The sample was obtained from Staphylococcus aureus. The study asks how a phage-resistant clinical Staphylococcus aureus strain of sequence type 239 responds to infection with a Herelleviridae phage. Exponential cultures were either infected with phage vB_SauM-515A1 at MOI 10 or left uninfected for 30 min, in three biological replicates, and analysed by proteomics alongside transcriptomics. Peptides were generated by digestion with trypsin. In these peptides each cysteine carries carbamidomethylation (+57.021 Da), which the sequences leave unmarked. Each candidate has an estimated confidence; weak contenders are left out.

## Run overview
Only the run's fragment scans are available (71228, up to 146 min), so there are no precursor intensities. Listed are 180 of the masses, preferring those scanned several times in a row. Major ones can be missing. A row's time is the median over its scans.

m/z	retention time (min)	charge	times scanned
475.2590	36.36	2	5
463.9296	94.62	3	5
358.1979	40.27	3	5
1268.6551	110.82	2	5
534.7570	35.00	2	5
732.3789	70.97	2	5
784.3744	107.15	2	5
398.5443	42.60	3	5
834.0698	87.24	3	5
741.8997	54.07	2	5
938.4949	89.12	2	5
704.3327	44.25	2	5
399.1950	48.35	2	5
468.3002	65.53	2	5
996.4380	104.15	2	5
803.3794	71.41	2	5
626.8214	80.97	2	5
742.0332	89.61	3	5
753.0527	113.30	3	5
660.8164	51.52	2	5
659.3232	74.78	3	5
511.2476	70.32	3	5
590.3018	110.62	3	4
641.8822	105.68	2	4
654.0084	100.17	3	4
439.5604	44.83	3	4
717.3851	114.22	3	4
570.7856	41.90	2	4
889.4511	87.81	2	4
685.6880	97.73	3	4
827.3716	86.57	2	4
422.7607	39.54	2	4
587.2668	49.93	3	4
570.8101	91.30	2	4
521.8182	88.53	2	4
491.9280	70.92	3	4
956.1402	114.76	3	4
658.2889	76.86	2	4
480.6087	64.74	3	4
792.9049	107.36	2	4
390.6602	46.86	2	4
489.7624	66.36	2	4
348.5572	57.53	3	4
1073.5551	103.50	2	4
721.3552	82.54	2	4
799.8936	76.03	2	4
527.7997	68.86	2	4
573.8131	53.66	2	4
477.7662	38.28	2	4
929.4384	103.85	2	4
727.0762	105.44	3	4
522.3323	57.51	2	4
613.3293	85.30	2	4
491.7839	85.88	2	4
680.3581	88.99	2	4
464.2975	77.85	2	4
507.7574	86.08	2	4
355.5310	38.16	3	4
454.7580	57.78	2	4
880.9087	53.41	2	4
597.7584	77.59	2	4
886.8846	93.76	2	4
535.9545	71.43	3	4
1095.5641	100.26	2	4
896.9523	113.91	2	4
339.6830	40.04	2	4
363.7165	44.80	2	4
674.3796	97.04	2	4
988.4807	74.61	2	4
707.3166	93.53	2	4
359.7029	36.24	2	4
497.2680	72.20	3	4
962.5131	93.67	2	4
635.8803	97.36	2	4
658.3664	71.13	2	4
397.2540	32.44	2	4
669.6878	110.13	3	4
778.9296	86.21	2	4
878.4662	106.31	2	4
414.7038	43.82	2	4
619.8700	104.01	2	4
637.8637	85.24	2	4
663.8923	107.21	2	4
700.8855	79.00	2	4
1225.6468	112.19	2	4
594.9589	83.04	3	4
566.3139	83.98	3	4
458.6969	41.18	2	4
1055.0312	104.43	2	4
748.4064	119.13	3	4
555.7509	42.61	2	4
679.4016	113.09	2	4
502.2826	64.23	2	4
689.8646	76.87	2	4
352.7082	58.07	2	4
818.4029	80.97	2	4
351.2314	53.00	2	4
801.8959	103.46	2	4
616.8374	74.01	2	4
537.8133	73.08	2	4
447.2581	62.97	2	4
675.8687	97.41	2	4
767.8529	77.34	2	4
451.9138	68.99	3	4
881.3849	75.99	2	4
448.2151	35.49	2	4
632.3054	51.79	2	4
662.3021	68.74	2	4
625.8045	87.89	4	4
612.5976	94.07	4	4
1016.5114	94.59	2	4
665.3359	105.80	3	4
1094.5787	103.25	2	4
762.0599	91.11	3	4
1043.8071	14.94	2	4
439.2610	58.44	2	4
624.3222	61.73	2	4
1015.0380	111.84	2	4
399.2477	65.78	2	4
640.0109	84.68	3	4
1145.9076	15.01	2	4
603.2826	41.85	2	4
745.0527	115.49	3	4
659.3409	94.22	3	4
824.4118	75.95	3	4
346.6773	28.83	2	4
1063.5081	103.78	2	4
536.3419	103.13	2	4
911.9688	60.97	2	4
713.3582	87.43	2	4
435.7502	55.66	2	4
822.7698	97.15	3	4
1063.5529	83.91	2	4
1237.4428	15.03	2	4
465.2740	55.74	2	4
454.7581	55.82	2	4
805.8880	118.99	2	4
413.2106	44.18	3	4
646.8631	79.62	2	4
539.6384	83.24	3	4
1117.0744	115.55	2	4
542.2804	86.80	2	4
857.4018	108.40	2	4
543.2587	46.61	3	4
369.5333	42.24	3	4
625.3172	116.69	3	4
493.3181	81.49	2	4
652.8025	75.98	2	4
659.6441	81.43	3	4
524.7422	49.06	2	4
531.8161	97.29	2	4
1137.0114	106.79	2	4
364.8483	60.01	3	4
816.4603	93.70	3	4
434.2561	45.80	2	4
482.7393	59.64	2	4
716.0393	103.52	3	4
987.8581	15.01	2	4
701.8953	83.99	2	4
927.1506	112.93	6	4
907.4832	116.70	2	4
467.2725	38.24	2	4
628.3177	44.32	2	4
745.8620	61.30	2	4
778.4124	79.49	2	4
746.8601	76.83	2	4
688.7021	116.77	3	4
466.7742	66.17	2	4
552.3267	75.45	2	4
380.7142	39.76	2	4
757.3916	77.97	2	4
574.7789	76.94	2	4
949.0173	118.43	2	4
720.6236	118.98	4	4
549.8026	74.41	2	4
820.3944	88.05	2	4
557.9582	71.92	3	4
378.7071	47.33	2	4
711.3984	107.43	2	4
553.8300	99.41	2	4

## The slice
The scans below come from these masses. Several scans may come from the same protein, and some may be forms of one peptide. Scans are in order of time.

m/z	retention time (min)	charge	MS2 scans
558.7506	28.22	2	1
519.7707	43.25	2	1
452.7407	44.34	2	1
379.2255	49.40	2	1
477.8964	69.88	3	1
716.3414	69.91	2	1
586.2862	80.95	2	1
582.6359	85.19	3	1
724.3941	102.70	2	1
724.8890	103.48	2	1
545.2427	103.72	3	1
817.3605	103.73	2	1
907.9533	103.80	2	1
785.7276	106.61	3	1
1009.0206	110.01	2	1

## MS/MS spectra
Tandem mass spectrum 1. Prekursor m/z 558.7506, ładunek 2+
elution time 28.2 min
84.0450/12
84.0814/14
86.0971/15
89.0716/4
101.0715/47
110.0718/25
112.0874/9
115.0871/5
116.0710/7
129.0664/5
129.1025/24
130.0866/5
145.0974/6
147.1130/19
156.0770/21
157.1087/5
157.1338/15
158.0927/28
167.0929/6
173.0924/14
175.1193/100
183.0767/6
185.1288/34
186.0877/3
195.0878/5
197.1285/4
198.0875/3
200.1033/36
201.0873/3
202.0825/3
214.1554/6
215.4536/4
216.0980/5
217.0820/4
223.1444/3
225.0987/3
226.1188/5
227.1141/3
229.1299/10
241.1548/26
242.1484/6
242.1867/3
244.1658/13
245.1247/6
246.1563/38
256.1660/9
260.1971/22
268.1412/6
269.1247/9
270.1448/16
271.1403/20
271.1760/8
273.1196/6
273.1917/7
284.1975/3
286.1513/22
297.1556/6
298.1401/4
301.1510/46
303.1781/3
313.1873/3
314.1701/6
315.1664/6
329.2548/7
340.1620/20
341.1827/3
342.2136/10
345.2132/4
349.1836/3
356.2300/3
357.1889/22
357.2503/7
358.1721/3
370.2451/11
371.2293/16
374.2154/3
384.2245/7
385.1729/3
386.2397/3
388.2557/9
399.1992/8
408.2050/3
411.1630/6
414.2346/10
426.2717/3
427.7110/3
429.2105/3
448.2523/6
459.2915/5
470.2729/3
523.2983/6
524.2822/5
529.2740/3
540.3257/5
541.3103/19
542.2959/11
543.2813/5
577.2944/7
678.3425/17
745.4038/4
Best hit: DEGHTEVSSR
Certainty: 99%
Fragment annotation:
175.1193 y1
158.0927 y1-NH3
110.0718 imm(H)
678.3425 y6
84.0450 imm(E-H2O)
112.0874 imm(R-NH3)
399.1992 y7-H2O 2+
577.2944 y5
245.1247 y2-NH3
448.2523 y4
157.1087 y1-H2O
217.0820 a2
427.7110 y8-H2O 2+
408.2050 y7 2+
349.1836 y3

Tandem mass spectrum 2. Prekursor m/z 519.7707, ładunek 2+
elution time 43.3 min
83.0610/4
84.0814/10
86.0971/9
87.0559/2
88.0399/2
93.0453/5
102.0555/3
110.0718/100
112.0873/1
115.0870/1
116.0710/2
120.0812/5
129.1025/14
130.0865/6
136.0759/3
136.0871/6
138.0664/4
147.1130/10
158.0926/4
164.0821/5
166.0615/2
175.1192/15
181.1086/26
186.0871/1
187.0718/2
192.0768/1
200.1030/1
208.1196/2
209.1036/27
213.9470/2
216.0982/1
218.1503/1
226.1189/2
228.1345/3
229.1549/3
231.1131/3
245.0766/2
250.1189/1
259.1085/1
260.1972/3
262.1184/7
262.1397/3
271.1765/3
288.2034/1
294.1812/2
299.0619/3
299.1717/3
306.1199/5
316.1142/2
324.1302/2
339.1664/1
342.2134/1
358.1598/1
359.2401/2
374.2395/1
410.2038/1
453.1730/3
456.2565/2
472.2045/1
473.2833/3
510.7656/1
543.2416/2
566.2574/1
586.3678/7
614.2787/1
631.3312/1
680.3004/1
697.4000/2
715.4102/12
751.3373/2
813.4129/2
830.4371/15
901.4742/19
Best hit: HADELNAIR
Certainty: 99%
Fragment annotation:
110.0718 imm(H)
209.1036 b2
181.1086 a2
901.4742 y8
830.4371 y7
175.1192 y1
715.4102 y6
86.0971 imm(L/I)
586.3678 y5
306.1199 b3-H2O
158.0926 y1-NH3
271.1765 y2-NH3
299.1717 internal LNA
453.1730 b4
228.1345 internal LN
473.2833 y4
102.0555 imm(E)
324.1302 b3
245.0766 internal DE
456.2565 y4-NH3
88.0399 imm(D)
316.1142 internal ADE
359.2401 y3
87.0559 imm(N)
751.3373 b7
813.4129 y7-NH3
187.0718 internal AD
697.4000 y6-H2O
112.0873 imm(R-NH3)
288.2034 y2
680.3004 b6
342.2134 y3-NH3
186.0871 internal NA
566.2574 b5
358.1598 internal DEL
472.2045 internal DELN
510.7656 p-H2O 2+

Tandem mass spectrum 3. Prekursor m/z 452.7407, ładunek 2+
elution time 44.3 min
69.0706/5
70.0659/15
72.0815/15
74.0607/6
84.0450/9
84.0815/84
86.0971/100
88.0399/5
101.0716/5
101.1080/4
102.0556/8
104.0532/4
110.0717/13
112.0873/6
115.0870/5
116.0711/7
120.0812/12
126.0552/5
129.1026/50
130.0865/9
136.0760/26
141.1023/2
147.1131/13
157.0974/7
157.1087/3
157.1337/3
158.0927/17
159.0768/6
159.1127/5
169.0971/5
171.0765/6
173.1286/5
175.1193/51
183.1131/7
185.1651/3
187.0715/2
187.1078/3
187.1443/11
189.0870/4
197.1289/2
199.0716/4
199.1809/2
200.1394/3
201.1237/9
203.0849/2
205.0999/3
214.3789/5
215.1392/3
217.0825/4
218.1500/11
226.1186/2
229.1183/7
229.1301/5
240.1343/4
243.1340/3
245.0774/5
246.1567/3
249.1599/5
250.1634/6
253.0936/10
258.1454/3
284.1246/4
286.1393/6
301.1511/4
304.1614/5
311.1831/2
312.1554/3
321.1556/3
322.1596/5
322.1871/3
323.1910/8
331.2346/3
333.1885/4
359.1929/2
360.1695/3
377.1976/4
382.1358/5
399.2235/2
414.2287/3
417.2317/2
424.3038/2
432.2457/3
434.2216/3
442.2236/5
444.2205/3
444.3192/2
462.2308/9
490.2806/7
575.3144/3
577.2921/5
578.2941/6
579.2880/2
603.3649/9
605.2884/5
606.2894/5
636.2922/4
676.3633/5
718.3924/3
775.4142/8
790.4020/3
Best hit: LDTLESAR
Certainty: 99%
Fragment annotation:
86.0971 imm(L/I)
175.1193 y1
158.0927 y1-NH3
84.0450 imm(E-H2O)
201.1237 a2
462.2308 y4
102.0556 imm(E)
229.1183 b2
74.0607 imm(T)
112.0873 imm(R-NH3)
676.3633 y6
88.0399 imm(D)
229.1301 y2-NH3
333.1885 y3
444.2205 y4-H2O
312.1554 b3-H2O
575.3144 y5
157.1087 y1-H2O
246.1567 y2

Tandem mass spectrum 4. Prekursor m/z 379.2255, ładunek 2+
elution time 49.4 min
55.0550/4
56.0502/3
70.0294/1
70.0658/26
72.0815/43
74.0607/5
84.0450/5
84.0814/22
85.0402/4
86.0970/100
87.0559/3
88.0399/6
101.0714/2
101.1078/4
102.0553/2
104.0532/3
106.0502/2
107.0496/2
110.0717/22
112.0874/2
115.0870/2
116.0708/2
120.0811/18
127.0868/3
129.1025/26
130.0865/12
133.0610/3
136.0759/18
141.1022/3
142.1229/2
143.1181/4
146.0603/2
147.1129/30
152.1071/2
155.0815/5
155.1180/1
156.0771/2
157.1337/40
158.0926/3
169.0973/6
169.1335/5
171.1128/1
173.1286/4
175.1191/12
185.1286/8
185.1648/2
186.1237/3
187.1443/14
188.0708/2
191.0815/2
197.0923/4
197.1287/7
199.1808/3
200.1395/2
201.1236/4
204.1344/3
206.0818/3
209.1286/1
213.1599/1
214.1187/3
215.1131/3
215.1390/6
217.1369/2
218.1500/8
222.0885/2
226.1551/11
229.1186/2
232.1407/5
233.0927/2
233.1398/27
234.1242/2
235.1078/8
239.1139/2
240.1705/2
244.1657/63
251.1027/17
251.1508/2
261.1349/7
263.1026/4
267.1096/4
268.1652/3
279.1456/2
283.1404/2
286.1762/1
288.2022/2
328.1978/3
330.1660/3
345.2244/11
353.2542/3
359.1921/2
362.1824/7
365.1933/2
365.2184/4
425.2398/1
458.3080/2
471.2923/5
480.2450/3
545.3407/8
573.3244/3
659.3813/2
Best hit: ALTIDPK
Certainty: 95%
Fragment annotation:
86.0970 imm(L/I)
244.1657 y2
157.1337 a2
147.1129 y1
70.0658 imm(P)
129.1025 y1-H2O
84.0814 imm(K-NH3)
130.0865 y1-NH3
226.1551 y2-H2O
185.1286 b2
88.0399 imm(D)
74.0607 imm(T)
101.1078 imm(K)
268.1652 b3-H2O
573.3244 y5
330.1660 internal TID
359.1921 y3
286.1762 b3

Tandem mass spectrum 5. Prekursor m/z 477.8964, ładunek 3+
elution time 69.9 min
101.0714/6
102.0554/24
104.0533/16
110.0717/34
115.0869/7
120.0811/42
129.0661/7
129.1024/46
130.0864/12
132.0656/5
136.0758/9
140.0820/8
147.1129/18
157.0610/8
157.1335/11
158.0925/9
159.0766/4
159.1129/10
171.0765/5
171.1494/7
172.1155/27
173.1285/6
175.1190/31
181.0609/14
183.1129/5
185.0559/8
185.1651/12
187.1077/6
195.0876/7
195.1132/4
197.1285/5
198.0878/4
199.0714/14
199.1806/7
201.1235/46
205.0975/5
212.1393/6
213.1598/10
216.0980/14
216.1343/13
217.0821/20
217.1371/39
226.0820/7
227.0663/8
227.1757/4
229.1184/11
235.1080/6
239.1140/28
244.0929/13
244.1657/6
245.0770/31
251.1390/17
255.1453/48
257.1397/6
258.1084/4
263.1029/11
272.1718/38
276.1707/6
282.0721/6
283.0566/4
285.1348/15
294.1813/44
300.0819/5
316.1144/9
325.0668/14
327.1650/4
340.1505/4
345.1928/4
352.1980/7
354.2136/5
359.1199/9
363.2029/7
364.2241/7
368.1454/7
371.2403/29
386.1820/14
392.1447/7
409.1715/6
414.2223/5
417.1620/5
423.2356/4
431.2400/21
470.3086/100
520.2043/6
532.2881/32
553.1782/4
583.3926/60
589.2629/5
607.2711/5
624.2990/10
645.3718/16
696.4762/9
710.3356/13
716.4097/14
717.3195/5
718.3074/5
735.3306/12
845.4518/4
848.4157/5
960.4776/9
Best hit: NEDIDEAITHFK
Certainty: 99%
Fragment annotation:
129.1024 y1-H2O
294.1813 y2
120.0811 imm(F)
110.0717 imm(H)
532.2881 y4
102.0554 imm(E)
431.2400 y3
147.1129 y1
645.3718 y5
386.1820 internal THF
716.4097 y6
216.0980 a2
244.0929 b2
130.0864 y1-NH3
316.1144 internal DEA
359.1199 b3
960.4776 y8
227.0663 b2-NH3
226.0820 b2-H2O
352.1980 internal ITH
276.1707 y2-H2O
414.2223 y7-H2O 2+
845.4518 y7
423.2356 internal AITH

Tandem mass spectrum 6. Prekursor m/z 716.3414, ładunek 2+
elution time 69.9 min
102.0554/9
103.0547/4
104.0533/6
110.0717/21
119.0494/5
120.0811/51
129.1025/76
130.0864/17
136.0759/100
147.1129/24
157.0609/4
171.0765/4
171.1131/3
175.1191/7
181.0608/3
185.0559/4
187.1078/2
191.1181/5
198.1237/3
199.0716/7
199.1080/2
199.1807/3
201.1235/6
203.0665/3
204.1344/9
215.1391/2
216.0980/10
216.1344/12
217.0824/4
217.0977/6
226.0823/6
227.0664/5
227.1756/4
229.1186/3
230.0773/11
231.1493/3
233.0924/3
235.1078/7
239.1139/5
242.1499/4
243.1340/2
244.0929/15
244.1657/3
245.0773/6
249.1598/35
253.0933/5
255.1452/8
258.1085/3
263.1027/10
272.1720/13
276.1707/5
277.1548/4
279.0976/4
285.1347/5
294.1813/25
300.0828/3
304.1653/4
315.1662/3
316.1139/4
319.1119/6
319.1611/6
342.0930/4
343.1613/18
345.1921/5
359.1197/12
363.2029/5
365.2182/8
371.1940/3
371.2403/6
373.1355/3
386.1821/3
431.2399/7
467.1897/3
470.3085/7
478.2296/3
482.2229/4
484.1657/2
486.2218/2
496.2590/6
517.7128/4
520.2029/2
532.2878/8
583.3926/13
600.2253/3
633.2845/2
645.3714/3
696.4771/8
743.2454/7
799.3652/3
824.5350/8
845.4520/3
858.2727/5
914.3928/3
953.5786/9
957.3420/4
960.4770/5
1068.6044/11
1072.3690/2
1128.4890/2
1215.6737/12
The same neutral mass as scan 5, at another charge and at about the same time. Shared peaks include scan 5's b3, y1, y2, y3, y4, y5, y7 and y8.
Best hit: NEDIDEAITHFK
Certainty: 99%
Fragment annotation:
129.1025 y1-H2O
120.0811 imm(F)
294.1813 y2
147.1129 y1
110.0717 imm(H)
130.0864 y1-NH3
244.0929 b2
359.1197 b3
216.0980 a2
102.0554 imm(E)
532.2878 y4
431.2399 y3
226.0823 b2-H2O
227.0664 b2-NH3
960.4770 y8
276.1707 y2-H2O
316.1139 internal DEA
342.0930 b3-NH3
277.1548 y2-NH3
845.4520 y7
386.1821 internal THF
645.3714 y5
Further peaks fit a co-eluting peptide: SKFDEQIIVVPR (2+), giving y1 175.1191, b2 216.1344, y2 272.1720, b3 363.2029, y3 371.2403, y4 470.3085, b4 478.2296, y5 583.3926, y6 696.4771, y7 824.5350, y8 953.5786, y9 1068.6044, y10 1215.6737

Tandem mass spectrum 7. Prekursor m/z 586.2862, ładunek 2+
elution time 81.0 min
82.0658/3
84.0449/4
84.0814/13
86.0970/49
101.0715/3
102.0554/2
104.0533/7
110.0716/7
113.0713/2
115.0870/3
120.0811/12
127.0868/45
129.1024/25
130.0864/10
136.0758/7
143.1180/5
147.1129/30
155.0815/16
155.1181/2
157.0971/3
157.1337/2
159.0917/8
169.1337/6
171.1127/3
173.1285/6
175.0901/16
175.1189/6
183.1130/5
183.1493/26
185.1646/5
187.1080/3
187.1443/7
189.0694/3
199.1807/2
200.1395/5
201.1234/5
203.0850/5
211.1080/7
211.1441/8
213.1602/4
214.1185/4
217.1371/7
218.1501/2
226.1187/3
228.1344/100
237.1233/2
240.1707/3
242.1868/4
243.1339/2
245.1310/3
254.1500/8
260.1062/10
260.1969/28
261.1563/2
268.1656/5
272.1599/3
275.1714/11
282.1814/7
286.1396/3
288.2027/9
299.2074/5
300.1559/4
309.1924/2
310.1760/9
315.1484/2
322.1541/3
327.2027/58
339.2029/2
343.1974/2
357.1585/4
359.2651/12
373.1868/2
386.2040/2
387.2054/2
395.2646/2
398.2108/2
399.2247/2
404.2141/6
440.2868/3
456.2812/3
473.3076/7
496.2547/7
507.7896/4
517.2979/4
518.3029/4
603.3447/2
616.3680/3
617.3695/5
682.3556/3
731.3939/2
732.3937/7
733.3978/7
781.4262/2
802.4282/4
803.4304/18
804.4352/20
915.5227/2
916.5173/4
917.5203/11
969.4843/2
Best hit: AMGMVSVWYK
Certainty: 90%
Fragment annotation:
147.1129 y1
129.1024 y1-H2O
175.0901 a2
84.0814 imm(K-NH3)
260.1062 b3
130.0864 y1-NH3
310.1760 y2
159.0917 imm(W)
496.2547 y3
136.0758 imm(Y)
104.0533 imm(M)
203.0850 b2
682.3556 y5
781.4262 y6
969.4843 y8
Further peaks fit a co-eluting peptide: VGPLADVLEGAK (2+), giving b2 157.0971, y2 218.1501, b3 254.1500, y3 275.1714, y4 404.2141, y5 517.2979, y6 616.3680, y7 731.3939, y8 802.4282

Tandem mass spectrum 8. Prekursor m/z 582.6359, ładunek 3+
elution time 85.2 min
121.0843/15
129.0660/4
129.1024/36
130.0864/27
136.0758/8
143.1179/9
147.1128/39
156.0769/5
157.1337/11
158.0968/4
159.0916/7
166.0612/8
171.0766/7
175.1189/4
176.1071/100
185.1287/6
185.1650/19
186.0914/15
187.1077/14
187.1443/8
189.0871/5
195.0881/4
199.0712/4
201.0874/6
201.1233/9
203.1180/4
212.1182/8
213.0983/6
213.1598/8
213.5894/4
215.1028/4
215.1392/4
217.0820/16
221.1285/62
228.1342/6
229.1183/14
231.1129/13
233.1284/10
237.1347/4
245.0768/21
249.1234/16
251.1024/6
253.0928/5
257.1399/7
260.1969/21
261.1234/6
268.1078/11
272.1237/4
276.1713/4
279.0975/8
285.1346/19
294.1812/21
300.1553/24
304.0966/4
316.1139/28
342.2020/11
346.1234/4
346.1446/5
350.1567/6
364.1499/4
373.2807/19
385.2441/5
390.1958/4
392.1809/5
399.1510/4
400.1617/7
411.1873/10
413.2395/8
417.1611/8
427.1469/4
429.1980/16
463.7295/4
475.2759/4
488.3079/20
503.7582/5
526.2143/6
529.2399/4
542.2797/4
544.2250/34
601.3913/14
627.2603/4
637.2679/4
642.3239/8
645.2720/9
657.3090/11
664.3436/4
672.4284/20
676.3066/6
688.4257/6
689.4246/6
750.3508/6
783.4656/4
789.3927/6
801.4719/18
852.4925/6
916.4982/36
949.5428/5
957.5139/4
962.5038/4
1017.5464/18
Best hit: FHDYLIHVQLADFK
Certainty: 90%
Fragment annotation:
147.1128 y1
129.1024 y1-H2O
130.0864 y1-NH3
294.1812 y2
285.1346 b2
136.0758 imm(Y)
400.1617 b3
257.1399 a2
676.3066 b5
789.3927 b6
392.1809 y3-NH3
463.7295 b7 2+
276.1713 y2-H2O
957.5139 y8
Further peaks fit a co-eluting peptide: FTDEALDILK (2+), giving b2 249.1234, y2 260.1969, b3 364.1499, y3 373.2807, y4 488.3079, y5 601.3913, y6 672.4284, y7 801.4719, y8 916.4982, y9 1017.5464

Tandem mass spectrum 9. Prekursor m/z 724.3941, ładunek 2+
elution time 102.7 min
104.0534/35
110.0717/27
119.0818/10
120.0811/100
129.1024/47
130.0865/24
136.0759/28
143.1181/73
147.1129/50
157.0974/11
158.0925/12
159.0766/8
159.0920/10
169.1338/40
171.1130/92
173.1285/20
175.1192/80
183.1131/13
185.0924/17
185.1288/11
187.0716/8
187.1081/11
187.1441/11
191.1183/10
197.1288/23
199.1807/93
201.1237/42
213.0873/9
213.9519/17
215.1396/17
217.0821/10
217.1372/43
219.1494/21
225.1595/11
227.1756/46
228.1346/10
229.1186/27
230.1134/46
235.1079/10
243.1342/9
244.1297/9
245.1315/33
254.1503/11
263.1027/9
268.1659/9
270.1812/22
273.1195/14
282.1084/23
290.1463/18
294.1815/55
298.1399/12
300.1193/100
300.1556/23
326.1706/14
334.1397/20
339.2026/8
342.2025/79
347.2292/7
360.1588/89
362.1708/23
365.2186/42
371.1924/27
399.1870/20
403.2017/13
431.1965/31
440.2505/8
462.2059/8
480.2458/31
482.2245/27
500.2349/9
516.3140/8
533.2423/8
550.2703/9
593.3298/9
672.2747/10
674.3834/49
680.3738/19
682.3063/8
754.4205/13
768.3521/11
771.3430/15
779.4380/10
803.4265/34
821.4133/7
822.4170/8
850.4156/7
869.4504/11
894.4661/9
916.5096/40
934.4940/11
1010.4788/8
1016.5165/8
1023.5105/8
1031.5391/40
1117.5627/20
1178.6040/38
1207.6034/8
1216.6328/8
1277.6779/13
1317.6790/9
Best hit: AVVFDLEGTLLDR
Certainty: 99%
Fragment annotation:
120.0811 imm(F)
171.1130 b2
175.1192 y1
143.1181 a2
674.3834 y6
916.5096 y8
1031.5391 y9
1178.6040 y10
803.4265 y7
362.1708 internal VFD
300.1556 internal LEG
270.1812 b3
290.1463 y2
273.1195 y2-NH3
1277.6779 y11
158.0925 y1-NH3
516.3140 y4
Further peaks fit a co-eluting peptide: IIDIPSDVTVTFDGNHVTVK (3+), giving y1 147.1129, b2 227.1756, b3 342.2025, y3 347.2292, y7 754.4205, y8 869.4504, y9 1016.5165, y10 1117.5627, y11 1216.6328, y12 1317.6790

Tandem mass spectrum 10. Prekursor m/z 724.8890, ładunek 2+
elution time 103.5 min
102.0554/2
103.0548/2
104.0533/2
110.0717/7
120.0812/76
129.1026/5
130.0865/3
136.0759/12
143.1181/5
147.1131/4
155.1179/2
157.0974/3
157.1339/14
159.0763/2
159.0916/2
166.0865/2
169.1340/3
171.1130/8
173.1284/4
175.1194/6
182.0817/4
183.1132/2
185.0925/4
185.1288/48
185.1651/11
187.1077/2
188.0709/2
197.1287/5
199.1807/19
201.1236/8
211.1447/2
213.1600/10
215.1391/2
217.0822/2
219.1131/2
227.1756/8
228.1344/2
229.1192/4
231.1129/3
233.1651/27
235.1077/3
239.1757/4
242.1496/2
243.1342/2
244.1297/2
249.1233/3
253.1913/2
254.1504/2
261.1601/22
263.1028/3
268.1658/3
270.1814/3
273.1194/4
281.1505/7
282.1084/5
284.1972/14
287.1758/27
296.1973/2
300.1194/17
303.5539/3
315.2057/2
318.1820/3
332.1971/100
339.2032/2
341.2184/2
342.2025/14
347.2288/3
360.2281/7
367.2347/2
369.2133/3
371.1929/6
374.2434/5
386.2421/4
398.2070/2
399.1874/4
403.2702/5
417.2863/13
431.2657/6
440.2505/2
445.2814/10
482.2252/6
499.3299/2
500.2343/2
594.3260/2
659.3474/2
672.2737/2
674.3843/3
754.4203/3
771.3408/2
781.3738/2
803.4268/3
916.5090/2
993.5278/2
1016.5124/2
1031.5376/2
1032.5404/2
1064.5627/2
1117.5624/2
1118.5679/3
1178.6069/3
Best hit: AVVFDLEGTLLDR at M+1
Certainty: 50%
Fragment annotation:
120.0812 imm(F)
171.1130 b2
175.1194 y1
143.1181 a2
273.1194 y2-NH3
674.3843 y6
1178.6069 y10
270.1814 b3
803.4268 y7
916.5090 y8
1032.5404 y9 iso1
102.0554 imm(E)
1031.5376 y9

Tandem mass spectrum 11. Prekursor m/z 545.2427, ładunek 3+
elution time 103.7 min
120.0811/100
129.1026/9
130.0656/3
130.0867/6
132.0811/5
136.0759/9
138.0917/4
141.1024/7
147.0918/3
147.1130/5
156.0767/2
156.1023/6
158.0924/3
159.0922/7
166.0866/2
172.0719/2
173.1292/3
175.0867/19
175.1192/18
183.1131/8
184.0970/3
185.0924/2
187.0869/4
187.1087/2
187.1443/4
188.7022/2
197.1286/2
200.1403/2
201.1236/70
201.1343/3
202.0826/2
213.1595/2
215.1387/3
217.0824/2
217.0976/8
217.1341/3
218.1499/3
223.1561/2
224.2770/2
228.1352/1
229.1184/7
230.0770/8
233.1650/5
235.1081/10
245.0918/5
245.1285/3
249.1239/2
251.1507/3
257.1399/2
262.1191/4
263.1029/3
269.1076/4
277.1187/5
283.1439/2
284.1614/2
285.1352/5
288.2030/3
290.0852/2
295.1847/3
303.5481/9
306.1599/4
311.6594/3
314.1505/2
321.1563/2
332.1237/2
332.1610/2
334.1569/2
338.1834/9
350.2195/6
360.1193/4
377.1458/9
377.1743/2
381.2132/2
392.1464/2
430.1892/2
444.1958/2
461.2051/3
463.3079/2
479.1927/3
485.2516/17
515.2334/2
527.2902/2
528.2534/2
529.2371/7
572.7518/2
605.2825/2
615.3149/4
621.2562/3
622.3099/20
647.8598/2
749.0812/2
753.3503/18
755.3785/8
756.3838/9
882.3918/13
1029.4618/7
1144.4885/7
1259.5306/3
Best hit: DLFNDFEMHFYR
Certainty: 99%
Fragment annotation:
120.0811 imm(F)
201.1236 a2
622.3099 y4
175.1192 y1
753.3503 y5
485.2516 y3
882.3918 y6
235.1081 internal DF-CO
377.1458 internal FND
136.0759 imm(Y)
338.1834 y2
230.0770 internal ND
1029.4618 y7
229.1184 b2
1144.4885 y8
285.1352 internal HF
277.1187 internal FE
262.1191 internal FN
269.1076 internal MH
263.1029 internal DF
158.0924 y1-NH3
621.2562 y9-NH3 2+
311.6594 y4 2+
515.2334 y7 2+
392.1464 internal DFE
257.1399 internal HF-CO
572.7518 y8 2+
605.2825 y4-NH3
249.1239 internal FE-CO
202.0826 internal ND-CO
321.1563 y2-NH3

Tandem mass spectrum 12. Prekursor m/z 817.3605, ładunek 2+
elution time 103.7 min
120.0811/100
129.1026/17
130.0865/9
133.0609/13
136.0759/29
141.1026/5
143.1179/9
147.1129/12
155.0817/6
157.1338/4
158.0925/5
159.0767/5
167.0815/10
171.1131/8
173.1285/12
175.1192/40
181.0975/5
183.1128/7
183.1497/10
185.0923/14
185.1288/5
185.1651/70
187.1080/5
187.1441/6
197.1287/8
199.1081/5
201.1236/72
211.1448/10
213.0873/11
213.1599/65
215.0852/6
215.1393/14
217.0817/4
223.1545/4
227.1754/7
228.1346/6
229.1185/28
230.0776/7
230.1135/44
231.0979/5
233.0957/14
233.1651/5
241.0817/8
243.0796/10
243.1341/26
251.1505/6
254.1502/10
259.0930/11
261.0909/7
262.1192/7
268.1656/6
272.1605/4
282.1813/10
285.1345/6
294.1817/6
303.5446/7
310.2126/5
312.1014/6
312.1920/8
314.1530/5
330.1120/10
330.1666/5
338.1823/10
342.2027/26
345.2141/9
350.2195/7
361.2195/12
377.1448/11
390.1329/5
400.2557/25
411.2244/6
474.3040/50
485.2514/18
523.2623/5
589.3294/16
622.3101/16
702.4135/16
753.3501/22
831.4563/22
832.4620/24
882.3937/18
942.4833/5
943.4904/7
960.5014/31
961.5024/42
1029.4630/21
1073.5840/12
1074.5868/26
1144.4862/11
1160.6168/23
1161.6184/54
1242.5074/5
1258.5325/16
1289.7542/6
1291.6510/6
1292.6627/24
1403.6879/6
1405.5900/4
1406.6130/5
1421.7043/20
Same neutral mass as scan 11, in a different charge state and at about the same time. Shared peaks include that scan's y1, y2, y3, y4, y5, y6, y7 and y8.
Best hit: DLFNDFEMHFYR
Certainty: 99%
Fragment annotation:
120.0811 imm(F)
201.1236 a2
175.1192 y1
136.0759 imm(Y)
229.1185 b2
753.3501 y5
1029.4630 y7
485.2514 y3
882.3937 y6
1258.5325 y9
622.3101 y4
1144.4862 y8
377.1448 internal FND
338.1823 y2
158.0925 y1-NH3
1405.5900 y10
Further peaks fit a co-eluting peptide: VLEMSIEELDLSVR (2+), giving b2 213.1599, b3 342.2027, y3 361.2195, y4 474.3040, y5 589.3294, y6 702.4135, y7 831.4563, y8 960.5014, y9 1073.5840, y10 1160.6168, y11 1291.6510

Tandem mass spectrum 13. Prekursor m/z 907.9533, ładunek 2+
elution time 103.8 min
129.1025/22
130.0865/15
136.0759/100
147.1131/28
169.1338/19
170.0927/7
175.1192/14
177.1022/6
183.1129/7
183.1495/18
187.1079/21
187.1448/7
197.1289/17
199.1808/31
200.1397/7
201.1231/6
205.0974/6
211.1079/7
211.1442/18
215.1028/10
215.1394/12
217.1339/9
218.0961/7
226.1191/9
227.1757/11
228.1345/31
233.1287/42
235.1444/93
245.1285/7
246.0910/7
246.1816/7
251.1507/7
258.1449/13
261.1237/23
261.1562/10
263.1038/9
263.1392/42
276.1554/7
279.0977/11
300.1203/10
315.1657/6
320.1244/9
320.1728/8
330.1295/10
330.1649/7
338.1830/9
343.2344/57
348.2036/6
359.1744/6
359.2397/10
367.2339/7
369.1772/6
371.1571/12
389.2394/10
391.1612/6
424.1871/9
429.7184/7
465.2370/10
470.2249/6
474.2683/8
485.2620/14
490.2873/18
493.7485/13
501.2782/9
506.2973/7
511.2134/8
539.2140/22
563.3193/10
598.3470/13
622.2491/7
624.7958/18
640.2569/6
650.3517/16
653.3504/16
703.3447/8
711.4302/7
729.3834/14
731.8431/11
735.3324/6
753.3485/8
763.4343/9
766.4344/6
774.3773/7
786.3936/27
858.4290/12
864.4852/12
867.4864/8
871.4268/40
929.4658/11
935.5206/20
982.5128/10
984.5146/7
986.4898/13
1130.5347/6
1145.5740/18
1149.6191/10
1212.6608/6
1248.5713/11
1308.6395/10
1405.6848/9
Best hit: YVFPYYDTLYTLEK
Certainty: 90%
Fragment annotation:
136.0759 imm(Y)
235.1444 a2
263.1392 b2
147.1131 y1
129.1025 y1-H2O
539.2140 internal PYYD
1145.5740 y9
490.2873 y4
653.3504 y5
130.0865 y1-NH3
258.1449 y2-H2O
982.5128 y8
1308.6395 y10
389.2394 y3
424.1871 internal PYY
1405.6848 y11
703.3447 y11 2+
867.4864 y7
753.3485 internal PYYDTL
276.1554 y2
245.1285 b2-H2O
330.1649 internal DTL
640.2569 internal PYYDT
766.4344 y6

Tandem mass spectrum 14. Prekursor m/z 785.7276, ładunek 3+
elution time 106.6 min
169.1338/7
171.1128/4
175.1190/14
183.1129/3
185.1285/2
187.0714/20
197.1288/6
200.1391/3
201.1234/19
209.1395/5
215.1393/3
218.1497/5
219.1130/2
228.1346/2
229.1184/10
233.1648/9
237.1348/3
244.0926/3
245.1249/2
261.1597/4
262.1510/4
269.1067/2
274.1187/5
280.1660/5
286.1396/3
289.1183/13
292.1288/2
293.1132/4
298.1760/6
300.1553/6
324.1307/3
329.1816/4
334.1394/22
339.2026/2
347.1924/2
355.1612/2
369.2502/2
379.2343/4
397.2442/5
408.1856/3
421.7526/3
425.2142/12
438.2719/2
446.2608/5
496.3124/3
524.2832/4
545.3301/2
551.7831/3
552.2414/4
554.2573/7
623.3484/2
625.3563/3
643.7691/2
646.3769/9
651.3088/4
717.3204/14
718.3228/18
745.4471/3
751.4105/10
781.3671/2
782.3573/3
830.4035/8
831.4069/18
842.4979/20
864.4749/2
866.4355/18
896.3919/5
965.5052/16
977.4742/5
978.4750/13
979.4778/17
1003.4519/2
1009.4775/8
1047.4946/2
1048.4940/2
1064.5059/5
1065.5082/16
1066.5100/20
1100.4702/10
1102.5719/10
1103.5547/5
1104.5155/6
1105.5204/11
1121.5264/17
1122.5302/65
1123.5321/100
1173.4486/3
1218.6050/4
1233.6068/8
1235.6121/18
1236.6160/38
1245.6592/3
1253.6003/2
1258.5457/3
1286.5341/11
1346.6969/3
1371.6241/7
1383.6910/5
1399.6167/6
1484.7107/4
Best hit: DIGEHVMNLLMHVDQVSYVR
Certainty: 99%
Fragment annotation:
201.1234 a2
866.4355 y7
965.5052 y8
175.1190 y1
751.4105 y6
1102.5719 y9
229.1184 b2
1009.4775 b9
1233.6068 y10
300.1553 internal IGE
896.3919 b8
552.2414 b5
651.3088 b6
524.2832 y4
286.1396 b3
551.7831 y9 2+
324.1307 internal GEH
1346.6969 y11
782.3573 b7
623.3484 y5
1253.6003 b11
Further peaks fit a co-eluting peptide: DAFLGSFLYEYSR (2+), giving b2 187.0714, y2 262.1510, b3 334.1394, y3 425.2142, y4 554.2573, y5 717.3204, y6 830.4035, y7 977.4742, y8 1064.5059, y9 1121.5264

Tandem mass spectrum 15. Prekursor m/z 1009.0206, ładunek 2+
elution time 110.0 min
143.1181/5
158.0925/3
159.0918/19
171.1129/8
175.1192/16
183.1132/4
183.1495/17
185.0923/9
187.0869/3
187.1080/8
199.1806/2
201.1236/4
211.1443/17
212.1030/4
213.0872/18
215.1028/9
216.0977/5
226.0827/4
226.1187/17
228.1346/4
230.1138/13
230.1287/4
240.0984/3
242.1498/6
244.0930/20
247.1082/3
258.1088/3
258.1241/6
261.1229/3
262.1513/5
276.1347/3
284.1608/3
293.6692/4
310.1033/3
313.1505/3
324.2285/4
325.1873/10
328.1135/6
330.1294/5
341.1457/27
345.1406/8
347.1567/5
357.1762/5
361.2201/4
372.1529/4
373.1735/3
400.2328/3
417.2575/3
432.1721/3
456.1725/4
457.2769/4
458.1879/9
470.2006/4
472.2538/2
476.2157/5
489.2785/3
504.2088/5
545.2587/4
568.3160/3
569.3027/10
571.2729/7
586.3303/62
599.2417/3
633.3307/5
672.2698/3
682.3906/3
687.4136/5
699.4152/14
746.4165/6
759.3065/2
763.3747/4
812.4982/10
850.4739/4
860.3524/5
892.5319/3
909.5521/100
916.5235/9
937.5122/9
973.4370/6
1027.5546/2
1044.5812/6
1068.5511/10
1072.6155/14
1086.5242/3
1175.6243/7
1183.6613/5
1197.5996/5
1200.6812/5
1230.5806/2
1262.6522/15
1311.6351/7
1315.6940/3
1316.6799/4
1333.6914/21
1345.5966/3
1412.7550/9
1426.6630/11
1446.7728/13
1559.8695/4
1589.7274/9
Best hit: DVDQLLASMQGILSENKR
Certainty: 99%
Fragment annotation:
1333.6914 y12
175.1192 y1
1262.6522 y11
1446.7728 y13
215.1028 b2
916.5235 y8
458.1879 b4
187.1080 a2
571.2729 b5
1175.6243 y10
746.4165 y6
1044.5812 y9
330.1294 b3
633.3307 y5
1559.8695 y14
417.2575 y3
400.2328 y3-NH3
158.0925 y1-NH3
1027.5546 y9-NH3
Further peaks fit a co-eluting peptide: LSTNEQFQTLITSGHSEFNLSGLDPDQYPLLPQVSR (4+), giving b2 201.1236, y2 262.1513, y3 361.2201, y4 489.2785, b5 545.2587, y5 586.3303, y6 699.4152, y7 812.4982, y8 909.5521, y9 1072.6155, y10 1200.6812, y11 1315.6940, y12 1412.7550

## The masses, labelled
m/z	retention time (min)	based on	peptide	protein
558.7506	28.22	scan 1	DEGHTEVSSR	nrdR
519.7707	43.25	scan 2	HADELNAIR	nrdR
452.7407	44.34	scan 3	LDTLESAR	pnbA
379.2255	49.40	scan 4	ALTIDPK	yrrB
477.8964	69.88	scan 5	NEDIDEAITHFK	yrrB
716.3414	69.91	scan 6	NEDIDEAITHFK	yrrB
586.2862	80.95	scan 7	AMGMVSVWYK	HAD family hydrolase (A0A6G4J2B1)
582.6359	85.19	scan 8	FHDYLIHVQLADFK	HAD family hydrolase (A0A6G4J2B1)
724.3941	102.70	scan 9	AVVFDLEGTLLDR	HAD family hydrolase (A0A6G4J2B1)
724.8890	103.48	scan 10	AVVFDLEGTLLDR at M+1 (uncertain)	HAD family hydrolase (A0A6G4J2B1), if the peptide is right
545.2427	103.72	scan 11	DLFNDFEMHFYR	HAD family hydrolase (A0A6G4J2B1)
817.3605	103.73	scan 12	DLFNDFEMHFYR	HAD family hydrolase (A0A6G4J2B1)
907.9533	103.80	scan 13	YVFPYYDTLYTLEK	HAD family hydrolase (A0A6G4J2B1)
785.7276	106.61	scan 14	DIGEHVMNLLMHVDQVSYVR	nrdR
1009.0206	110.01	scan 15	DVDQLLASMQGILSENKR	nrdR

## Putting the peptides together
- Scans 1, 2, 14 and 15: 4 peptides of Transcriptional repressor NrdR (nrdR, P67315). These scans cover residues 18-26, 97-126 and 136-153 of its 156 residues.
- Scans 4, 5 and 6: 2 peptides of Tetratricopeptide repeat (TPR) family protein (yrrB, A0A641ABK5). These scans cover residues 60-66 and 185-196 of its 222 residues.
- Scans 7, 8, 9, 11, 12 and 13: 5 peptides of HAD family hydrolase (G0X96_08060, A0A6G4J2B1). These scans cover residues 8-20, 35-48, 82-107 and 188-197 of its 239 residues. Scan 10 may belong here too.